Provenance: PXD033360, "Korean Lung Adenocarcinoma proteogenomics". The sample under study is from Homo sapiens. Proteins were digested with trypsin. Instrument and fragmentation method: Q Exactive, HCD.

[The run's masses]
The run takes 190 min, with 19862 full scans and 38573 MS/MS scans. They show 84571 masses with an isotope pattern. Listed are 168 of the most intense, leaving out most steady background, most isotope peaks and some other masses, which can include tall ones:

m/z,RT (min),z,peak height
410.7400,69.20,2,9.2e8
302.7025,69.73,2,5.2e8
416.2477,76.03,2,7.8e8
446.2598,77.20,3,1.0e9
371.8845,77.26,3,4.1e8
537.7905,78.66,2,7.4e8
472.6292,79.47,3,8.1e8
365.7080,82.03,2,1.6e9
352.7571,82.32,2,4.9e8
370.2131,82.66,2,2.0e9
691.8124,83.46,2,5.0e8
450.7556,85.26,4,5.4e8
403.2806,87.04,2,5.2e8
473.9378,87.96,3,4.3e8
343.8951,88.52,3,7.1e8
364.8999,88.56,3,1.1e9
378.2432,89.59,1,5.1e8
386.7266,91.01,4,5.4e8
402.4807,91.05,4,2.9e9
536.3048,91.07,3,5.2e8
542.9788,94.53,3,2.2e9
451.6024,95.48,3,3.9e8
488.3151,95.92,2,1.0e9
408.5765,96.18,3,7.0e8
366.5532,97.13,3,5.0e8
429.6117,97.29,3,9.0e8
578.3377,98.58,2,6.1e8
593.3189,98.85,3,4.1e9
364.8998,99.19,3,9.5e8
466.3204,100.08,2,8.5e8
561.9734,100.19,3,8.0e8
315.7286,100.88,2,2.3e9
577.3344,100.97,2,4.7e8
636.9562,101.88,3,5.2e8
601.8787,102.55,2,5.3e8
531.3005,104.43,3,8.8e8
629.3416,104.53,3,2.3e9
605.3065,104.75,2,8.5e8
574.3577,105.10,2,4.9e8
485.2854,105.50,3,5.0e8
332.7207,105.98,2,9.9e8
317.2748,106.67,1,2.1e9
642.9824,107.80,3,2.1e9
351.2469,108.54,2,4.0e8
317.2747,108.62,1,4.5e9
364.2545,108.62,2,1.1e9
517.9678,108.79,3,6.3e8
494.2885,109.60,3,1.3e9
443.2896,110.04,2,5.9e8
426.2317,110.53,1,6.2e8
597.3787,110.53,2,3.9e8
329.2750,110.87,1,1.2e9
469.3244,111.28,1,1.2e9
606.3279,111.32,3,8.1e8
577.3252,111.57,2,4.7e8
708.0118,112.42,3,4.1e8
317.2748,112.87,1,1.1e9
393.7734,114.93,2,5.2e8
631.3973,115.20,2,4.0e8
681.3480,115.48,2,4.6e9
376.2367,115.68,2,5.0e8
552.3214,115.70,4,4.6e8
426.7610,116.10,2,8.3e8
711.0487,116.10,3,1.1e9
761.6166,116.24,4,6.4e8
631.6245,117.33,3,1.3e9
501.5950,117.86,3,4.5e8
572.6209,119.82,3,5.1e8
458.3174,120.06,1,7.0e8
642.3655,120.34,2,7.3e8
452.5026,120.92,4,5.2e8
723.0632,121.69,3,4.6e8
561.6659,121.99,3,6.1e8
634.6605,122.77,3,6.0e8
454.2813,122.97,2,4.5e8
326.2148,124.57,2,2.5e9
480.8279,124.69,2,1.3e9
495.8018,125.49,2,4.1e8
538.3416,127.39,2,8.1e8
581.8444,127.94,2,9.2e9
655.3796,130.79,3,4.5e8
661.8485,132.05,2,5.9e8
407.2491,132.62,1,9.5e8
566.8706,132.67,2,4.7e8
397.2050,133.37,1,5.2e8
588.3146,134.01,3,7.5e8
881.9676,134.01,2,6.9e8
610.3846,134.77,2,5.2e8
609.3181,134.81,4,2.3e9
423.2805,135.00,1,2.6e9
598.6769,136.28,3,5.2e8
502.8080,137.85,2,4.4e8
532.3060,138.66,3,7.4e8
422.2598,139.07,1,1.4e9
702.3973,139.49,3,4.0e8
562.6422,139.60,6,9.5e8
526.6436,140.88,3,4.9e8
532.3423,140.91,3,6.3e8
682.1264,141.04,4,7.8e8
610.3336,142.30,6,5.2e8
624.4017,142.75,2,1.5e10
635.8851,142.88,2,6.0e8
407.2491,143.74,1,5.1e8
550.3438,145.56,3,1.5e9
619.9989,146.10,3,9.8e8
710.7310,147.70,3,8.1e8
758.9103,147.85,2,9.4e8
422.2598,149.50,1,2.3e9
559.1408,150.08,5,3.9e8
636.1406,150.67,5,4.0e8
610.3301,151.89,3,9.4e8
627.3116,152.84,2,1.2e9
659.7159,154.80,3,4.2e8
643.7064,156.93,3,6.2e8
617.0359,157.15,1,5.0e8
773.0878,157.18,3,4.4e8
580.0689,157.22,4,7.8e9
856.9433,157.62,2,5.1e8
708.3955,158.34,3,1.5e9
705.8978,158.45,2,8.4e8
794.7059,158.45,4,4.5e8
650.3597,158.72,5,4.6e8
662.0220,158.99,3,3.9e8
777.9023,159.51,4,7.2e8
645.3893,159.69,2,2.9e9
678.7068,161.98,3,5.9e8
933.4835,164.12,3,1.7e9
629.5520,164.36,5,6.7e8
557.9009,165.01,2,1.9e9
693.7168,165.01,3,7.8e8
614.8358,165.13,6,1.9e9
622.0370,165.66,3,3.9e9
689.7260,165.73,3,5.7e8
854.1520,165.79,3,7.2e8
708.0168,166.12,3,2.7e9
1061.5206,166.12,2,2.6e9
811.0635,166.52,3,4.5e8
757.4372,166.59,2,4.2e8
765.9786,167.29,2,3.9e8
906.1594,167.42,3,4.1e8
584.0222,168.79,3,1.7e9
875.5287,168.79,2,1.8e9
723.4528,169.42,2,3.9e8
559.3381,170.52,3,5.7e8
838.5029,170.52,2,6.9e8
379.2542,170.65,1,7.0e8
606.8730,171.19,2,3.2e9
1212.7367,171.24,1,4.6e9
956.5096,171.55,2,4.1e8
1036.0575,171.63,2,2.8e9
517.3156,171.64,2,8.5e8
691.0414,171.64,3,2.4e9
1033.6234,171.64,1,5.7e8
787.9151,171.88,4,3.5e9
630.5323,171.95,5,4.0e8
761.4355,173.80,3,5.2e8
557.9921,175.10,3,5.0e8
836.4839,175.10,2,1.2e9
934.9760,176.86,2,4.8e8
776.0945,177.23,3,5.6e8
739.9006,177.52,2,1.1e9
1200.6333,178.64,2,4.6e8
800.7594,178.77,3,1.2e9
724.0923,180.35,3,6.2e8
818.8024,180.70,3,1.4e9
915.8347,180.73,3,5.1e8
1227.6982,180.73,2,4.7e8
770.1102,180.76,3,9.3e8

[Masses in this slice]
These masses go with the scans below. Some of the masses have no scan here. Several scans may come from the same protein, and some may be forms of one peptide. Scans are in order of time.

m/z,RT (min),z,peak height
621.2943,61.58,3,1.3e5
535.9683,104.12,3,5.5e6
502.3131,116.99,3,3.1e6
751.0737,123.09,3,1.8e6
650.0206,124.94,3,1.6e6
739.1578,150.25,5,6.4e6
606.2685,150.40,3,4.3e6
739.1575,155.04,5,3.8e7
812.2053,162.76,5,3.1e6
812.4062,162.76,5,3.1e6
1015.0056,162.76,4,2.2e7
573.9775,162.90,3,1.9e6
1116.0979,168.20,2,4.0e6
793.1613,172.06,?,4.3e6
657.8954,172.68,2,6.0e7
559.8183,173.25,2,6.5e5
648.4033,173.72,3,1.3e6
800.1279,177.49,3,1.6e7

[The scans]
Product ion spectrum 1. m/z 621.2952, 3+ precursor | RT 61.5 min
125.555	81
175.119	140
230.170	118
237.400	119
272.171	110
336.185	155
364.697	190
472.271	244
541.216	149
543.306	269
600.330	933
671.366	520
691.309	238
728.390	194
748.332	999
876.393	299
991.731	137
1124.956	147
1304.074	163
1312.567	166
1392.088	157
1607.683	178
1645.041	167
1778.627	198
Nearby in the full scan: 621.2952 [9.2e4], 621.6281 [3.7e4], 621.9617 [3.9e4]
Sequence: (+229.16)-GGGAAGAGGGGSGAGGGSGGSGGR, probability 90%
Source protein: Kelch domain-containing protein 10 (KLHDC10, Q6PID8)
Peak annotations: 175.119 (y1 +R); 691.309 (y9); 748.332 (y10 +G); 876.393 (y12 +GA); 472.271 (b4); 543.306 (b5 +A); 600.330 (b6 +G); 671.366 (b7 +A); 728.390 (b8 +G); 230.170 (whole tag)

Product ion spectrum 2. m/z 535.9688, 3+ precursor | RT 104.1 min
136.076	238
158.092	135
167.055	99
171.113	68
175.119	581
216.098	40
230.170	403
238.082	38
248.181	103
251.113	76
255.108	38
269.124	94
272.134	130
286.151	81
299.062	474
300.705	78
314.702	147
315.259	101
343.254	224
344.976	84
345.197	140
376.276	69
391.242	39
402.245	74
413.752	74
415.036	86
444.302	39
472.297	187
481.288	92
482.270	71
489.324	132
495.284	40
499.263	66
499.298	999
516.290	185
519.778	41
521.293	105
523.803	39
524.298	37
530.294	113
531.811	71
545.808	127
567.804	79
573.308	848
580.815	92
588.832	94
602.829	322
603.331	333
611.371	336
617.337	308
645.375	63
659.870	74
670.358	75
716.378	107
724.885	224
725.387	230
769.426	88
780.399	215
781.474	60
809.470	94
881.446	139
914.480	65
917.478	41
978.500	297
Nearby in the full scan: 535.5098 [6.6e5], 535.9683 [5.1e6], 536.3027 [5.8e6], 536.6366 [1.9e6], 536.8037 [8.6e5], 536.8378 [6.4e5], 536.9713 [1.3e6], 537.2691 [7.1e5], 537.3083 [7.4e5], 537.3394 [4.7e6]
Sequence: (+229.16)-IERPTYTNLNR, probability 99%
Source protein: Tubulin alpha-1A chain (TUBA1A, Q71U36) (or a close relative)
Peak annotations: 175.119 (y1 +R); 402.245 (y3 +LN); 516.290 (y4 +N); 617.337 (y5 +T); 780.399 (y6 +Y); 881.446 (y7 +T); 978.500 (y8 +P); 567.804 (y9(2+) +R); 343.254 (b1 +(+229.16)-I); 472.297 (b2 +E); 314.702 (b3(2+) +R); 413.752 (b5(2+) +PT); 495.284 (b6(2+) +Y); 545.808 (b7(2+) +T); 602.829 (b8(2+) +N); 158.092 (y1-NH3); 272.134 (y2-NH3); 499.263 (y4-NH3); 611.371 (b3-NH3); 809.470 (b5-NH3); 315.259 (a1); 444.302 (a2); 530.294 (precursor-NH3(3+)); 216.098 (TN internal); 286.151 (ER internal); 136.076 (imm. Y); 230.170 (whole tag); 603.331 (b8(2+) M+1)

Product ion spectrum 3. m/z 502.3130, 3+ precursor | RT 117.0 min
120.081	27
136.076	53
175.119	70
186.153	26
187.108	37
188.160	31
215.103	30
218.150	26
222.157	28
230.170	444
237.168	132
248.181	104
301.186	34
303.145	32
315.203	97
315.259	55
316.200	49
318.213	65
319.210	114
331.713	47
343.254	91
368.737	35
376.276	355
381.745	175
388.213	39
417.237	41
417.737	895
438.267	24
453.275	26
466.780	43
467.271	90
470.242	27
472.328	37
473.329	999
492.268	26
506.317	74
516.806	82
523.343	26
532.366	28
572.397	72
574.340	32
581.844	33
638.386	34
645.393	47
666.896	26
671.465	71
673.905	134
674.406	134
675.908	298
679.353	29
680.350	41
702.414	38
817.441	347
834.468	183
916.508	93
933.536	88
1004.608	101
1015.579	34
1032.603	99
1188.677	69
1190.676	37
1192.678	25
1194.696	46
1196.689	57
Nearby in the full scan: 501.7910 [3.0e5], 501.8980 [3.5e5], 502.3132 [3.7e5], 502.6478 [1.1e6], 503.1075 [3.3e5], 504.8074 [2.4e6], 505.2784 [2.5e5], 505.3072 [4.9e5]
Sequence: (+229.16)-LYRGDVVPK(+229.16), probability 99%
Source protein: Tubulin alpha-1A chain (TUBA1A, Q71U36) (or a close relative)
Peak annotations: 376.276 (y1 +K(+229.16)); 473.329 (y2 +P); 237.168 (y2(2+)); 572.397 (y3 +V); 671.465 (y4 +V); 581.844 (y8(2+)); 343.254 (b1 +(+229.16)-L); 506.317 (b2 +Y); 331.713 (b3(2+) +R); 834.468 (b5 +GD); 417.737 (b5(2+)); 933.536 (b6 +V); 467.271 (b6(2+)); 1032.603 (b7 +V); 516.806 (b7(2+)); 645.393 (b3-NH3); 702.414 (b4-NH3); 817.441 (b5-NH3); 916.508 (b6-NH3); 1015.579 (b7-NH3); 315.259 (a1); 1004.608 (a7); 187.108 (DV-CO internal); 215.103 (DV internal); 136.076 (imm. Y); 230.170 (whole tag)

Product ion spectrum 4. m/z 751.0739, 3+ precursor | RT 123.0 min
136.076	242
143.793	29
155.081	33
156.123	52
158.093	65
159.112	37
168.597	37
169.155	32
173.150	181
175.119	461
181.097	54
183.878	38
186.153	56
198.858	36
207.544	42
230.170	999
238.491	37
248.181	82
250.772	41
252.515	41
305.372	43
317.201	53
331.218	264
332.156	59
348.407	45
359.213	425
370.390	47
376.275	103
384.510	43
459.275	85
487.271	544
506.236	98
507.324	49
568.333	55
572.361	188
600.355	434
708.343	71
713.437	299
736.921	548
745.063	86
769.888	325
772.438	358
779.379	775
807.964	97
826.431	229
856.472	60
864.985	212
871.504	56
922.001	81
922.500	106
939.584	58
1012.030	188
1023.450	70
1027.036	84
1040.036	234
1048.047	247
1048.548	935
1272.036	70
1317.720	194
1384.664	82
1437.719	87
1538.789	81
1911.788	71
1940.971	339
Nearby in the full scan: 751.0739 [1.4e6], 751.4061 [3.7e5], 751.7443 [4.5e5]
Sequence: (+229.16)-EQLITGK(+229.16)EDAANNYAR, probability 99%
Source protein: Tubulin alpha-1A chain (TUBA1A, Q71U36) (or a close relative)
Peak annotations: 175.119 (y1 +R); 708.343 (y6); 779.379 (y7 +A); 1023.450 (y9 +ED); 1437.719 (y11 +GK(+229.16)); 1538.789 (y12 +T); 769.888 (y12(2+)); 826.431 (y13(2+) +I); 359.213 (b1 +(+229.16)-E); 487.271 (b2 +Q); 600.355 (b3 +L); 713.437 (b4 +I); 871.504 (b6 +TG); 736.921 (b9(2+) +K(+229.16)ED); 772.438 (b10(2+) +A); 807.964 (b11(2+) +A); 864.985 (b12(2+) +N); 922.001 (b13(2+) +N); 158.093 (y1-NH3); 506.236 (y4-NH3); 856.472 (b12-NH3(2+)); 331.218 (a1); 459.275 (a2); 572.361 (a3); 745.063 (precursor-H2O(3+)); 136.076 (imm. Y); 230.170 (whole tag); 922.500 (b13(2+) M+1)

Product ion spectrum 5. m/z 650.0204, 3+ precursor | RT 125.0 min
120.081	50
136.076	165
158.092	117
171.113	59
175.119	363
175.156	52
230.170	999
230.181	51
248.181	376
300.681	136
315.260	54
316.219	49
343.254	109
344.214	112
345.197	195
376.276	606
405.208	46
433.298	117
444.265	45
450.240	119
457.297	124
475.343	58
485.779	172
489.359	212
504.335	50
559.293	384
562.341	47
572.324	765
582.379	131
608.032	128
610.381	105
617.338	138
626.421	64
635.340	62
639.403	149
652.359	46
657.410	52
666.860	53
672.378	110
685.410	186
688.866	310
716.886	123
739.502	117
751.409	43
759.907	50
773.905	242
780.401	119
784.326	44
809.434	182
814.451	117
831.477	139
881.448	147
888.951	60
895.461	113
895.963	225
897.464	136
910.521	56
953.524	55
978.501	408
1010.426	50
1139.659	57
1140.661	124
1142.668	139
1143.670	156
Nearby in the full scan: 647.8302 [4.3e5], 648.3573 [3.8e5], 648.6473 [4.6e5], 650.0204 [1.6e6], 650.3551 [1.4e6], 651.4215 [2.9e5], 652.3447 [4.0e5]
Compared with scan 2, the neutral mass is about 342.15 Da heavier. Recurring here: that scan's y1, y5, y6, y7 and y8. Moved by the same mass, divided by the ion's charge: scan 2's b1 to 685.410 (b4 here), b2 to 814.451 (b5 here), b3(2+) to 485.779 (b6(2+) here), b7(2+) to 716.886 (b10(2+) here), b8(2+) to 773.905 (b11(2+) here).
Sequence: (+229.16)-NLDIERPTYTNLNR, probability 99%
Source protein: Tubulin alpha-1A chain (TUBA1A, Q71U36) (or a close relative)
Peak annotations: 175.119 (y1 +R); 617.338 (y5); 780.401 (y6 +Y); 881.448 (y7 +T); 978.501 (y8 +P); 688.866 (y11(2+) +IER); 344.214 (b1 +(+229.16)-N); 457.297 (b2 +L); 572.324 (b3 +D); 685.410 (b4 +I); 814.451 (b5 +E); 485.779 (b6(2+) +R); 716.886 (b10(2+)); 773.905 (b11(2+) +N); 158.092 (y1-NH3); 559.293 (y9-NH3(2+)); 953.524 (b6-NH3); 316.219 (a1); 657.410 (a4); 136.076 (imm. Y); 230.170 (whole tag)

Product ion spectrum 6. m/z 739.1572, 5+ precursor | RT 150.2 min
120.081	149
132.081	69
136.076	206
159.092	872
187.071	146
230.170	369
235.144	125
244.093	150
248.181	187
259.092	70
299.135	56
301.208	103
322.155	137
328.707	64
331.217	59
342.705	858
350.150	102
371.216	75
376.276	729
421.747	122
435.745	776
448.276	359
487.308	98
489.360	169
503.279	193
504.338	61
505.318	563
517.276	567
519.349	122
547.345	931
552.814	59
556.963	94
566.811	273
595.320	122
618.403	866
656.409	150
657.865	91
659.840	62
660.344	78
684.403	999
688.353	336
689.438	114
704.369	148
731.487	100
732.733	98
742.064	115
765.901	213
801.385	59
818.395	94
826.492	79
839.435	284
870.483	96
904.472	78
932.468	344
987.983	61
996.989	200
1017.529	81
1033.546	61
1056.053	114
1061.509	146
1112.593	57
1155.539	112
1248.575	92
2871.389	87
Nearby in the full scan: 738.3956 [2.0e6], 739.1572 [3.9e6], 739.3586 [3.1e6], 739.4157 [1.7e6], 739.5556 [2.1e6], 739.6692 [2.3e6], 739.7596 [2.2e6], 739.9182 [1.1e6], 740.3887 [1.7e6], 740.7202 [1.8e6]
Sequence: (+229.16)-AFVHWYVGEGMEEGEFSEAREDM(+15.99)AALEK(+229.16), probability 95%
Source protein: Tubulin alpha-1A chain (TUBA1A, Q71U36) (or a close relative)
Peak annotations: 376.276 (y1 +K(+229.16)); 505.318 (y2 +E); 618.403 (y3 +L); 689.438 (y4 +A); 301.208 (b1 +(+229.16)-A); 448.276 (b2 +F); 547.345 (b3 +V); 684.403 (b4 +H); 342.705 (b4(2+)); 870.483 (b5 +W); 435.745 (b5(2+)); 1033.546 (b6 +Y); 517.276 (b6(2+)); 566.811 (b7(2+) +V); 595.320 (b8(2+) +G); 659.840 (b9(2+) +E); 688.353 (b10(2+) +G); 818.395 (b12(2+) +ME); 487.308 (y2-H2O); 519.349 (a3); 656.409 (a4); 187.071 (GE internal); 244.093 (GEG internal); 259.092 (EE internal); 322.155 (WY-CO internal); 350.150 (WY internal); 120.081 (imm. F); 136.076 (imm. Y); 159.092 (imm. W); 230.170 (whole tag); 660.344 (b9(2+) M+1)

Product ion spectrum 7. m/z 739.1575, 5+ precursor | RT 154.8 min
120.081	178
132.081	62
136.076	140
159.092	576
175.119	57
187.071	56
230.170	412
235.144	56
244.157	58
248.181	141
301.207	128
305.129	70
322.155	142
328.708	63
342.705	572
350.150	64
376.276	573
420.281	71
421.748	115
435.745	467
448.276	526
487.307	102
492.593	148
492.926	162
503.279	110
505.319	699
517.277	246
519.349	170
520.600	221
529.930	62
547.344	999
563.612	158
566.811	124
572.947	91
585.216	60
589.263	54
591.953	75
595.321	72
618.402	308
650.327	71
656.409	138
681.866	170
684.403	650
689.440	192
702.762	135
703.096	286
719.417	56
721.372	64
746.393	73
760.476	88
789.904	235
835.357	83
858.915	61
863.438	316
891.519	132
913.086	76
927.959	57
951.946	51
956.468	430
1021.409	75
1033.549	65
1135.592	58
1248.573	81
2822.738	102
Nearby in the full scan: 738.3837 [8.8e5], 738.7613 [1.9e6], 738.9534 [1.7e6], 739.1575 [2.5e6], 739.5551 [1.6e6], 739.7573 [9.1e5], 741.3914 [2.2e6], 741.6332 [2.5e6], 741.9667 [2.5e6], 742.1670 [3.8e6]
Same precursor as scan 6, but 5 min later. A modification may sit on another residue here, which would move the fragments between the two sites. Shared peaks include that scan's b6, b6(2+), b7(2+), b8(2+), y1, y2, y3 and y4.
Sequence: (+229.16)-AFVHWYVGEGM(+15.99)EEGEFSEAREDMAALEK(+229.16), probability 99%
Source protein: Tubulin alpha-1A chain (TUBA1A, Q71U36) (or a close relative)
Peak annotations: 376.276 (y1 +K(+229.16)); 505.319 (y2 +E); 618.402 (y3 +L); 689.440 (y4 +A); 760.476 (y5 +A); 891.519 (y6 +M); 1135.592 (y8 +ED); 681.866 (y10(2+) +AR); 746.393 (y11(2+) +E); 789.904 (y12(2+) +S); 863.438 (y13(2+) +F); 927.959 (y14(2+) +E); 956.468 (y15(2+) +G); 301.207 (b1 +(+229.16)-A); 448.276 (b2 +F); 547.344 (b3 +V); 684.403 (b4 +H); 342.705 (b4(2+)); 435.745 (b5(2+) +W); 1033.549 (b6 +Y); 517.277 (b6(2+)); 566.811 (b7(2+) +V); 595.321 (b8(2+) +G); 487.307 (y2-H2O); 244.157 (y2-H2O(2+)); 420.281 (a2); 519.349 (a3); 656.409 (a4); 187.071 (GE internal); 322.155 (WY-CO internal); 350.150 (WY internal); 120.081 (imm. F); 136.076 (imm. Y); 159.092 (imm. W); 230.170 (whole tag)

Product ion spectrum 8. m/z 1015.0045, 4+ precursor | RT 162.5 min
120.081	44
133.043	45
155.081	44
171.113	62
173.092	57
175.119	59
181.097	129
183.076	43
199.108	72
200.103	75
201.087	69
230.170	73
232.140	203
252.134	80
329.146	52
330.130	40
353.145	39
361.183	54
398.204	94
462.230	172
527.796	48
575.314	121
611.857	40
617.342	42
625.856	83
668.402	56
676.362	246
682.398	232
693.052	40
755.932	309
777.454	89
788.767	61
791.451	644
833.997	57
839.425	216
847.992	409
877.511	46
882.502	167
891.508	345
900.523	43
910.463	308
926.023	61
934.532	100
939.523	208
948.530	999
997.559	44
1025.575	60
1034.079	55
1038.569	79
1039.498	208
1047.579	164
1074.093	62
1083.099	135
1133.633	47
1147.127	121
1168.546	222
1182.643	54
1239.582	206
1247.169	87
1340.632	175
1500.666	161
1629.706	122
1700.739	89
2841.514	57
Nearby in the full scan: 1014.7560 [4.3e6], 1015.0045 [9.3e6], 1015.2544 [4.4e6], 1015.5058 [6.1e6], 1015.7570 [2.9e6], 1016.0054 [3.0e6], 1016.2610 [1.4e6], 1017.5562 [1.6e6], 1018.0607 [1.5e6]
Sequence: (+229.16)-AM(+15.99)ASINERPVIFALSNPTAQAEC(+57.02)TAEEAYTLTEGR, probability 90%
Source protein: NAD-dependent malic enzyme, mitochondrial (ME2, P23368)
Peak annotations: 175.119 (y1 +R); 232.140 (y2 +G); 361.183 (y3 +E); 181.097 (y3(2+)); 462.230 (y4 +T); 575.314 (y5 +L); 676.362 (y6 +T); 839.425 (y7 +Y); 910.463 (y8 +A); 1039.498 (y9 +E); 1168.546 (y10 +E); 1239.582 (y11 +A); 1340.632 (y12 +T); 1500.666 (y13 +C(+57.02)); 1629.706 (y14 +E); 1700.739 (y15 +A); 329.146 (QAE internal); 330.130 (AEE internal); 398.204 (PTAQ internal); 120.081 (imm. F); 133.043 (imm. C(cam)); 230.170 (whole tag)

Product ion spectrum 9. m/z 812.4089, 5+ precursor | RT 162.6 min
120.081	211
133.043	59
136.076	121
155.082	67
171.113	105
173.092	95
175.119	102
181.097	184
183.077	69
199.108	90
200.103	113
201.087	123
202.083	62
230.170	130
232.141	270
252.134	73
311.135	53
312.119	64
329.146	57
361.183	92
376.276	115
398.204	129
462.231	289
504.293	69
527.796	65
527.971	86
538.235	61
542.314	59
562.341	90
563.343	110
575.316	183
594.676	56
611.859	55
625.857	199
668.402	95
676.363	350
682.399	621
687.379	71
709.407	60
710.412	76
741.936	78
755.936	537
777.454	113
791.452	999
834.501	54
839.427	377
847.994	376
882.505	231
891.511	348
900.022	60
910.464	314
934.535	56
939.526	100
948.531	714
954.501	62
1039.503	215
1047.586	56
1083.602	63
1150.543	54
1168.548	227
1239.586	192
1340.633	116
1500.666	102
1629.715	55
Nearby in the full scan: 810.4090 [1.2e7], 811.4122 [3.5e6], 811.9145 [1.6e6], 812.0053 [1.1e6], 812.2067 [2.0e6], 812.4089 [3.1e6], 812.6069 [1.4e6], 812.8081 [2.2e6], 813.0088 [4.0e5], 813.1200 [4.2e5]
Sequence: (+229.16)-AM(+15.99)ASINERPVIFALSNPTAQAEC(+57.02)TAEEAYTLTEGR as its M+1 isotope, probability 70%; (+229.16)-AMASINERP(+15.99)VIFALSNPTAQAEC(+57.02)TAEEAYTLTEGR as its M+1 isotope, probability 5%; (+229.16)-AMASINERPVIFALSNP(+15.99)TAQAEC(+57.02)TAEEAYTLTEGR as its M+1 isotope, probability 5%
These differ only in where the modification sits.
Source protein: NAD-dependent malic enzyme, mitochondrial (ME2, P23368), if the peptide is right
Peak annotations for the first candidate: 175.119 (y1 +R); 232.141 (y2 +G); 361.183 (y3 +E); 181.097 (y3(2+)); 462.231 (y4 +T); 575.316 (y5 +L); 676.363 (y6 +T); 839.427 (y7 +Y); 910.464 (y8 +A); 1039.503 (y9 +E); 1168.548 (y10 +E); 1239.586 (y11 +A); 1340.633 (y12 +T); 1500.666 (y13 +C(+57.02)); 1629.715 (y14 +E); 1150.543 (y10-H2O); 542.314 (b4-CH4SO); 311.135 (QAE-H2O internal); 329.146 (QAE internal); 398.204 (PTAQ internal); 120.081 (imm. F); 133.043 (imm. C(cam)); 136.076 (imm. Y); 230.170 (whole tag)

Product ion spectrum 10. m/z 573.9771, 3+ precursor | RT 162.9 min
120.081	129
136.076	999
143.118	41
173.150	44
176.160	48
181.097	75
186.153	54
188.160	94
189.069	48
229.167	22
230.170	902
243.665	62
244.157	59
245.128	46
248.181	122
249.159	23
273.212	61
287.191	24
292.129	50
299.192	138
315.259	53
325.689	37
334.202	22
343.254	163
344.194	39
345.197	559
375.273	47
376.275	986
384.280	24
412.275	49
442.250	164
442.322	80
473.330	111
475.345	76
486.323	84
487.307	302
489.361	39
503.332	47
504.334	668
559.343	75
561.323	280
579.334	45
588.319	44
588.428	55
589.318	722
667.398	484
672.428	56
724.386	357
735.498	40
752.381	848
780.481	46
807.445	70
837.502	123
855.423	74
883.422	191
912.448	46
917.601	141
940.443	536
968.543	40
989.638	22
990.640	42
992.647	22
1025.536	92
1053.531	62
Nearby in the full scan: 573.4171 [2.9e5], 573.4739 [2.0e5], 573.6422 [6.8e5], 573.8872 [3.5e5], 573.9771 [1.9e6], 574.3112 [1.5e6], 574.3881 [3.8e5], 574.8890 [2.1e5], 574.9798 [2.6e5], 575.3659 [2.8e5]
Sequence: (+229.16)-DPFYMGLYQK(+229.16), probability 99%
Source protein: NAD-dependent malic enzyme, mitochondrial (ME2, P23368)
Peak annotations: 376.275 (y1 +K(+229.16)); 504.334 (y2 +Q); 667.398 (y3 +Y); 334.202 (y3(2+)); 780.481 (y4 +L); 837.502 (y5 +G); 968.543 (y6 +M); 345.197 (b1 +(+229.16)-D); 442.250 (b2 +P); 589.318 (b3 +F); 752.381 (b4 +Y); 883.422 (b5 +M); 940.443 (b6 +G); 1053.531 (b7 +L); 486.323 (y2-H2O); 487.307 (y2-NH3); 244.157 (y2-NH3(2+)); 325.689 (y3-NH3(2+)); 561.323 (a3); 724.386 (a4); 855.423 (a5); 912.448 (a6); 1025.536 (a7); 189.069 (MG internal); 245.128 (PF internal); 292.129 (YQ internal); 120.081 (imm. F); 136.076 (imm. Y); 230.170 (whole tag)

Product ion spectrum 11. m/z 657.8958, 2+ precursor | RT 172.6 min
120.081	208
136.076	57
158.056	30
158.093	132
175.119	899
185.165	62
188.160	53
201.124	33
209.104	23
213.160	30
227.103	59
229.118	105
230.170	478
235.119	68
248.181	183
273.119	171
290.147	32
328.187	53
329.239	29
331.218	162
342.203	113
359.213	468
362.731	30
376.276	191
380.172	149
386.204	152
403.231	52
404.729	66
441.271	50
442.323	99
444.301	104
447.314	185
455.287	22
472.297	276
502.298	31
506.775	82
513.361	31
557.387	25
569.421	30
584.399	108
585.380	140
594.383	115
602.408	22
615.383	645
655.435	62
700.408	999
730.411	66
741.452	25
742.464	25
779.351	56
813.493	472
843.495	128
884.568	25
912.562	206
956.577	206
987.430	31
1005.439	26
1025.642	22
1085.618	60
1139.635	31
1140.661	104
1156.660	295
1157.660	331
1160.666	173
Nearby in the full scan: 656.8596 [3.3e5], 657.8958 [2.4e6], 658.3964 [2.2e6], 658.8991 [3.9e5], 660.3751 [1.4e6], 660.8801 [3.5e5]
Sequence: (+229.16)-EIIDLVLDR, probability 99%
Source protein: Tubulin alpha-1A chain (TUBA1A, Q71U36) (or a close relative)
Peak annotations: 175.119 (y1 +R); 290.147 (y2 +D); 403.231 (y3 +L); 502.298 (y4 +V); 615.383 (y5 +L); 730.411 (y6 +D); 843.495 (y7 +I); 956.577 (y8 +I); 359.213 (b1 +(+229.16)-E); 472.297 (b2 +I); 585.380 (b3 +I); 700.408 (b4 +D); 813.493 (b5 +L); 912.562 (b6 +V); 1025.642 (b7 +L); 158.093 (y1-NH3); 273.119 (y2-NH3); 386.204 (y3-NH3); 331.218 (a1); 444.301 (a2); 557.387 (a3); 884.568 (a6); 185.165 (LV-CO internal); 201.124 (ID-CO internal); 213.160 (LV internal); 229.118 (ID internal); 328.187 (DLV internal); 342.203 (IID internal); 441.271 (IDLV internal); 455.287 (IIDL internal); 230.170 (whole tag)

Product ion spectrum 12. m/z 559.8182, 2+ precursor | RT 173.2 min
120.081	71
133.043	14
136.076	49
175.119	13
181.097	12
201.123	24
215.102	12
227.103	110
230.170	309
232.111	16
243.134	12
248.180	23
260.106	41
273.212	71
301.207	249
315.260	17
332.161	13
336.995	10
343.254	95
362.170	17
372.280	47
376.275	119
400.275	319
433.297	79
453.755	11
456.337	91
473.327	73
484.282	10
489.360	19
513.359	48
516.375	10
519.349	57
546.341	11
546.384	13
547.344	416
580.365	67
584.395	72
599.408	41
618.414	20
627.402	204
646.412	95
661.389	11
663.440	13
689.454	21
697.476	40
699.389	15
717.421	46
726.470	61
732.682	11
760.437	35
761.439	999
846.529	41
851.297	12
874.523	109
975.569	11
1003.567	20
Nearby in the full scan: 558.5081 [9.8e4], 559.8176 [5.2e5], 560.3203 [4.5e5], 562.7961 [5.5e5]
Sequence: (+229.16)-AVFVDLEP, probability 99%
Source protein: Tubulin alpha-1A chain (TUBA1A, Q71U36) (or a close relative)
Peak annotations: 301.207 (b1 +(+229.16)-A); 400.275 (b2 +V); 547.344 (b3 +F); 646.412 (b4 +V); 761.439 (b5 +D); 874.523 (b6 +L); 1003.567 (b7 +E); 227.103 (y2-H2O); 273.212 (a1); 372.280 (a2); 519.349 (a3); 618.414 (a4); 846.529 (a6); 975.569 (a7); 215.102 (VD internal); 243.134 (LE internal); 362.170 (FVD internal); 120.081 (imm. F); 230.170 (whole tag)

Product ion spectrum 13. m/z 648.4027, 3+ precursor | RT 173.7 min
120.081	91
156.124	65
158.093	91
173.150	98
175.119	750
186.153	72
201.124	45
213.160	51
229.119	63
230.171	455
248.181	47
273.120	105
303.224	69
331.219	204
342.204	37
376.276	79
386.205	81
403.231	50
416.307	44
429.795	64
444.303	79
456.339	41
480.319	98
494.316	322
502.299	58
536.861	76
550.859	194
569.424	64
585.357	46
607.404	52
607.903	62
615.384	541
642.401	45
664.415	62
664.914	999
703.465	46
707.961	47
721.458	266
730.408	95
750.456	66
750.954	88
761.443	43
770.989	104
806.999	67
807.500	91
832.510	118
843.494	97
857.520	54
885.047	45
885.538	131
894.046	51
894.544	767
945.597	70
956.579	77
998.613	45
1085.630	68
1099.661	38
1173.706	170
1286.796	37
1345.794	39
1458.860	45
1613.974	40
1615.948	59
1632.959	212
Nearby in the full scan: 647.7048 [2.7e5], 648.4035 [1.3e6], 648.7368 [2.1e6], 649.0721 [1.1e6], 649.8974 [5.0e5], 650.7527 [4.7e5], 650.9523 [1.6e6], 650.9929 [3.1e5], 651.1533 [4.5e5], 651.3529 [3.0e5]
Relative to scan 11, this peptide measures about 628.41 Da heavier. Recurring here: scan 11's y1, y3, y4, y5, y6, y7 and y8.
Sequence: (+229.16)-TIGK(+229.16)EIIDLVLDR, probability 99%
Source protein: Tubulin alpha-1A chain (TUBA1A, Q71U36) (or a close relative)
Peak annotations: 175.119 (y1 +R); 403.231 (y3 +LD); 502.299 (y4 +V); 615.384 (y5 +L); 730.408 (y6 +D); 843.494 (y7 +I); 956.579 (y8 +I); 1085.630 (y9 +E); 750.456 (y11(2+) +GK(+229.16)); 806.999 (y12(2+) +I); 331.219 (b1 +(+229.16)-T); 444.303 (b2 +I); 429.795 (b4(2+) +GK(+229.16)); 494.316 (b5(2+) +E); 550.859 (b6(2+) +I); 607.404 (b7(2+) +I); 664.914 (b8(2+) +D); 721.458 (b9(2+) +L); 770.989 (b10(2+) +V); 885.047 (b12(2+) +LD); 158.093 (y1-NH3); 273.120 (y2-NH3); 386.205 (y3-NH3); 303.224 (a1); 416.307 (a2); 642.401 (precursor-H2O(3+)); 201.124 (ID-CO internal); 213.160 (LV internal); 229.119 (ID internal); 342.204 (IID internal); 230.171 (whole tag); 607.903 (b7(2+) M+1); 750.954 (y11(2+) M+1); 807.500 (y12(2+) M+1)

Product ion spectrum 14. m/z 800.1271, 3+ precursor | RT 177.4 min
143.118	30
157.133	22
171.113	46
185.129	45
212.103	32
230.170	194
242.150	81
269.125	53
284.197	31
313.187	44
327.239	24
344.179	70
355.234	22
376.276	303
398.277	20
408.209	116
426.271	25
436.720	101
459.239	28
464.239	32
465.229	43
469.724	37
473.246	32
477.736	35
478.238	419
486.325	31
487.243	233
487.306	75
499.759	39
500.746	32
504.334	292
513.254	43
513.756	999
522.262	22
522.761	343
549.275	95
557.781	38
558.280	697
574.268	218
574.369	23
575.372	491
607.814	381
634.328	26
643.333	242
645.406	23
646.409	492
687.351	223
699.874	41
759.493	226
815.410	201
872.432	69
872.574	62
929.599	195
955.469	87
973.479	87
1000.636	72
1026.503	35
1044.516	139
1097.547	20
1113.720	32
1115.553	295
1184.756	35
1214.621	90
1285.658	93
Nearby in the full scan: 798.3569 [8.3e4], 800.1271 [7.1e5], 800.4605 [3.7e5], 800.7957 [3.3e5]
Sequence: (+229.16)-NDDIQGTAAVALAGLLAAQK(+229.16), probability 99%
Source protein: NAD-dependent malic enzyme, mitochondrial (ME2, P23368)
Peak annotations: 376.276 (y1 +K(+229.16)); 504.334 (y2 +Q); 575.372 (y3 +A); 646.409 (y4 +A); 759.493 (y5 +L); 872.574 (y6 +L); 929.599 (y7 +G); 1000.636 (y8 +A); 1113.720 (y9 +L); 1184.756 (y10 +A); 459.239 (b2 +(+229.16)-ND); 574.268 (b3 +D); 687.351 (b4 +I); 815.410 (b5 +Q); 872.432 (b6 +G); 973.479 (b7 +T); 1044.516 (b8 +A); 1115.553 (b9 +A); 1214.621 (b10 +V); 1285.658 (b11 +A); 486.325 (y2-H2O); 487.306 (y2-NH3); 955.469 (b7-H2O); 1026.503 (b8-H2O); 1097.547 (b9-H2O); 143.118 (AV-CO internal); 157.133 (AL-CO internal); 171.113 (AV internal); 185.129 (AL internal); 242.150 (IQ internal); 284.197 (VAL internal); 313.187 (AAVA internal); 355.234 (AVAL internal); 230.170 (whole tag)

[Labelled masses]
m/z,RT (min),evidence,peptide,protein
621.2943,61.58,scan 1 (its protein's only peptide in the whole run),(+229.16)-GGGAAGAGGGGSGAGGGSGGSGGR,KLHDC10 (rests on one peptide)
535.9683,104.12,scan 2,(+229.16)-IERPTYTNLNR,TUBA1A (or a close relative)
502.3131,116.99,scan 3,(+229.16)-LYRGDVVPK(+229.16),TUBA1A (or a close relative)
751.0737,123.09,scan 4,(+229.16)-EQLITGK(+229.16)EDAANNYAR,TUBA1A (or a close relative)
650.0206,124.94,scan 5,(+229.16)-NLDIERPTYTNLNR,TUBA1A (or a close relative)
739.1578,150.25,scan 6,(+229.16)-AFVHWYVGEGMEEGEFSEAREDM(+15.99)AALEK(+229.16),TUBA1A (or a close relative)
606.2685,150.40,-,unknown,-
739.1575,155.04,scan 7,(+229.16)-AFVHWYVGEGM(+15.99)EEGEFSEAREDMAALEK(+229.16),TUBA1A (or a close relative)
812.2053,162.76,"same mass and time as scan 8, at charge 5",(+229.16)-AM(+15.99)ASINERPVIFALSNPTAQAEC(+57.02)TAEEAYTLTEGR,ME2
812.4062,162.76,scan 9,(+229.16)-AM(+15.99)ASINERPVIFALSNPTAQAEC(+57.02)TAEEAYTLTEGR as its M+1 isotope (uncertain),"ME2, if the peptide is right"
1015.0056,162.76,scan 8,(+229.16)-AM(+15.99)ASINERPVIFALSNPTAQAEC(+57.02)TAEEAYTLTEGR,ME2
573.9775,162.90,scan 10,(+229.16)-DPFYMGLYQK(+229.16),ME2
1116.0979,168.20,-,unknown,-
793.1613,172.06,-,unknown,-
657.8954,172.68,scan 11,(+229.16)-EIIDLVLDR,TUBA1A (or a close relative)
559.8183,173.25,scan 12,(+229.16)-AVFVDLEP,TUBA1A (or a close relative)
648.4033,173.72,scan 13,(+229.16)-TIGK(+229.16)EIIDLVLDR,TUBA1A (or a close relative)
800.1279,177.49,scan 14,(+229.16)-NDDIQGTAAVALAGLLAAQK(+229.16),ME2

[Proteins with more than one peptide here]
- Scans 2, 3, 4, 5, 6, 7, 11, 12 and 13: 8 peptides of Tubulin alpha-1A chain (TUBA1A, Q71U36). These scans cover residues 65-72, 90-105, 109-121, 216-229, 318-326 and 403-430 of its 451 residues. Each could also come from a close relative.
- Scans 8, 10 and 14: 3 peptides of NAD-dependent malic enzyme, mitochondrial (ME2, P23368). These scans cover residues 215-224, 277-296 and 406-440 of its 584 residues. Scan 9 may belong here too.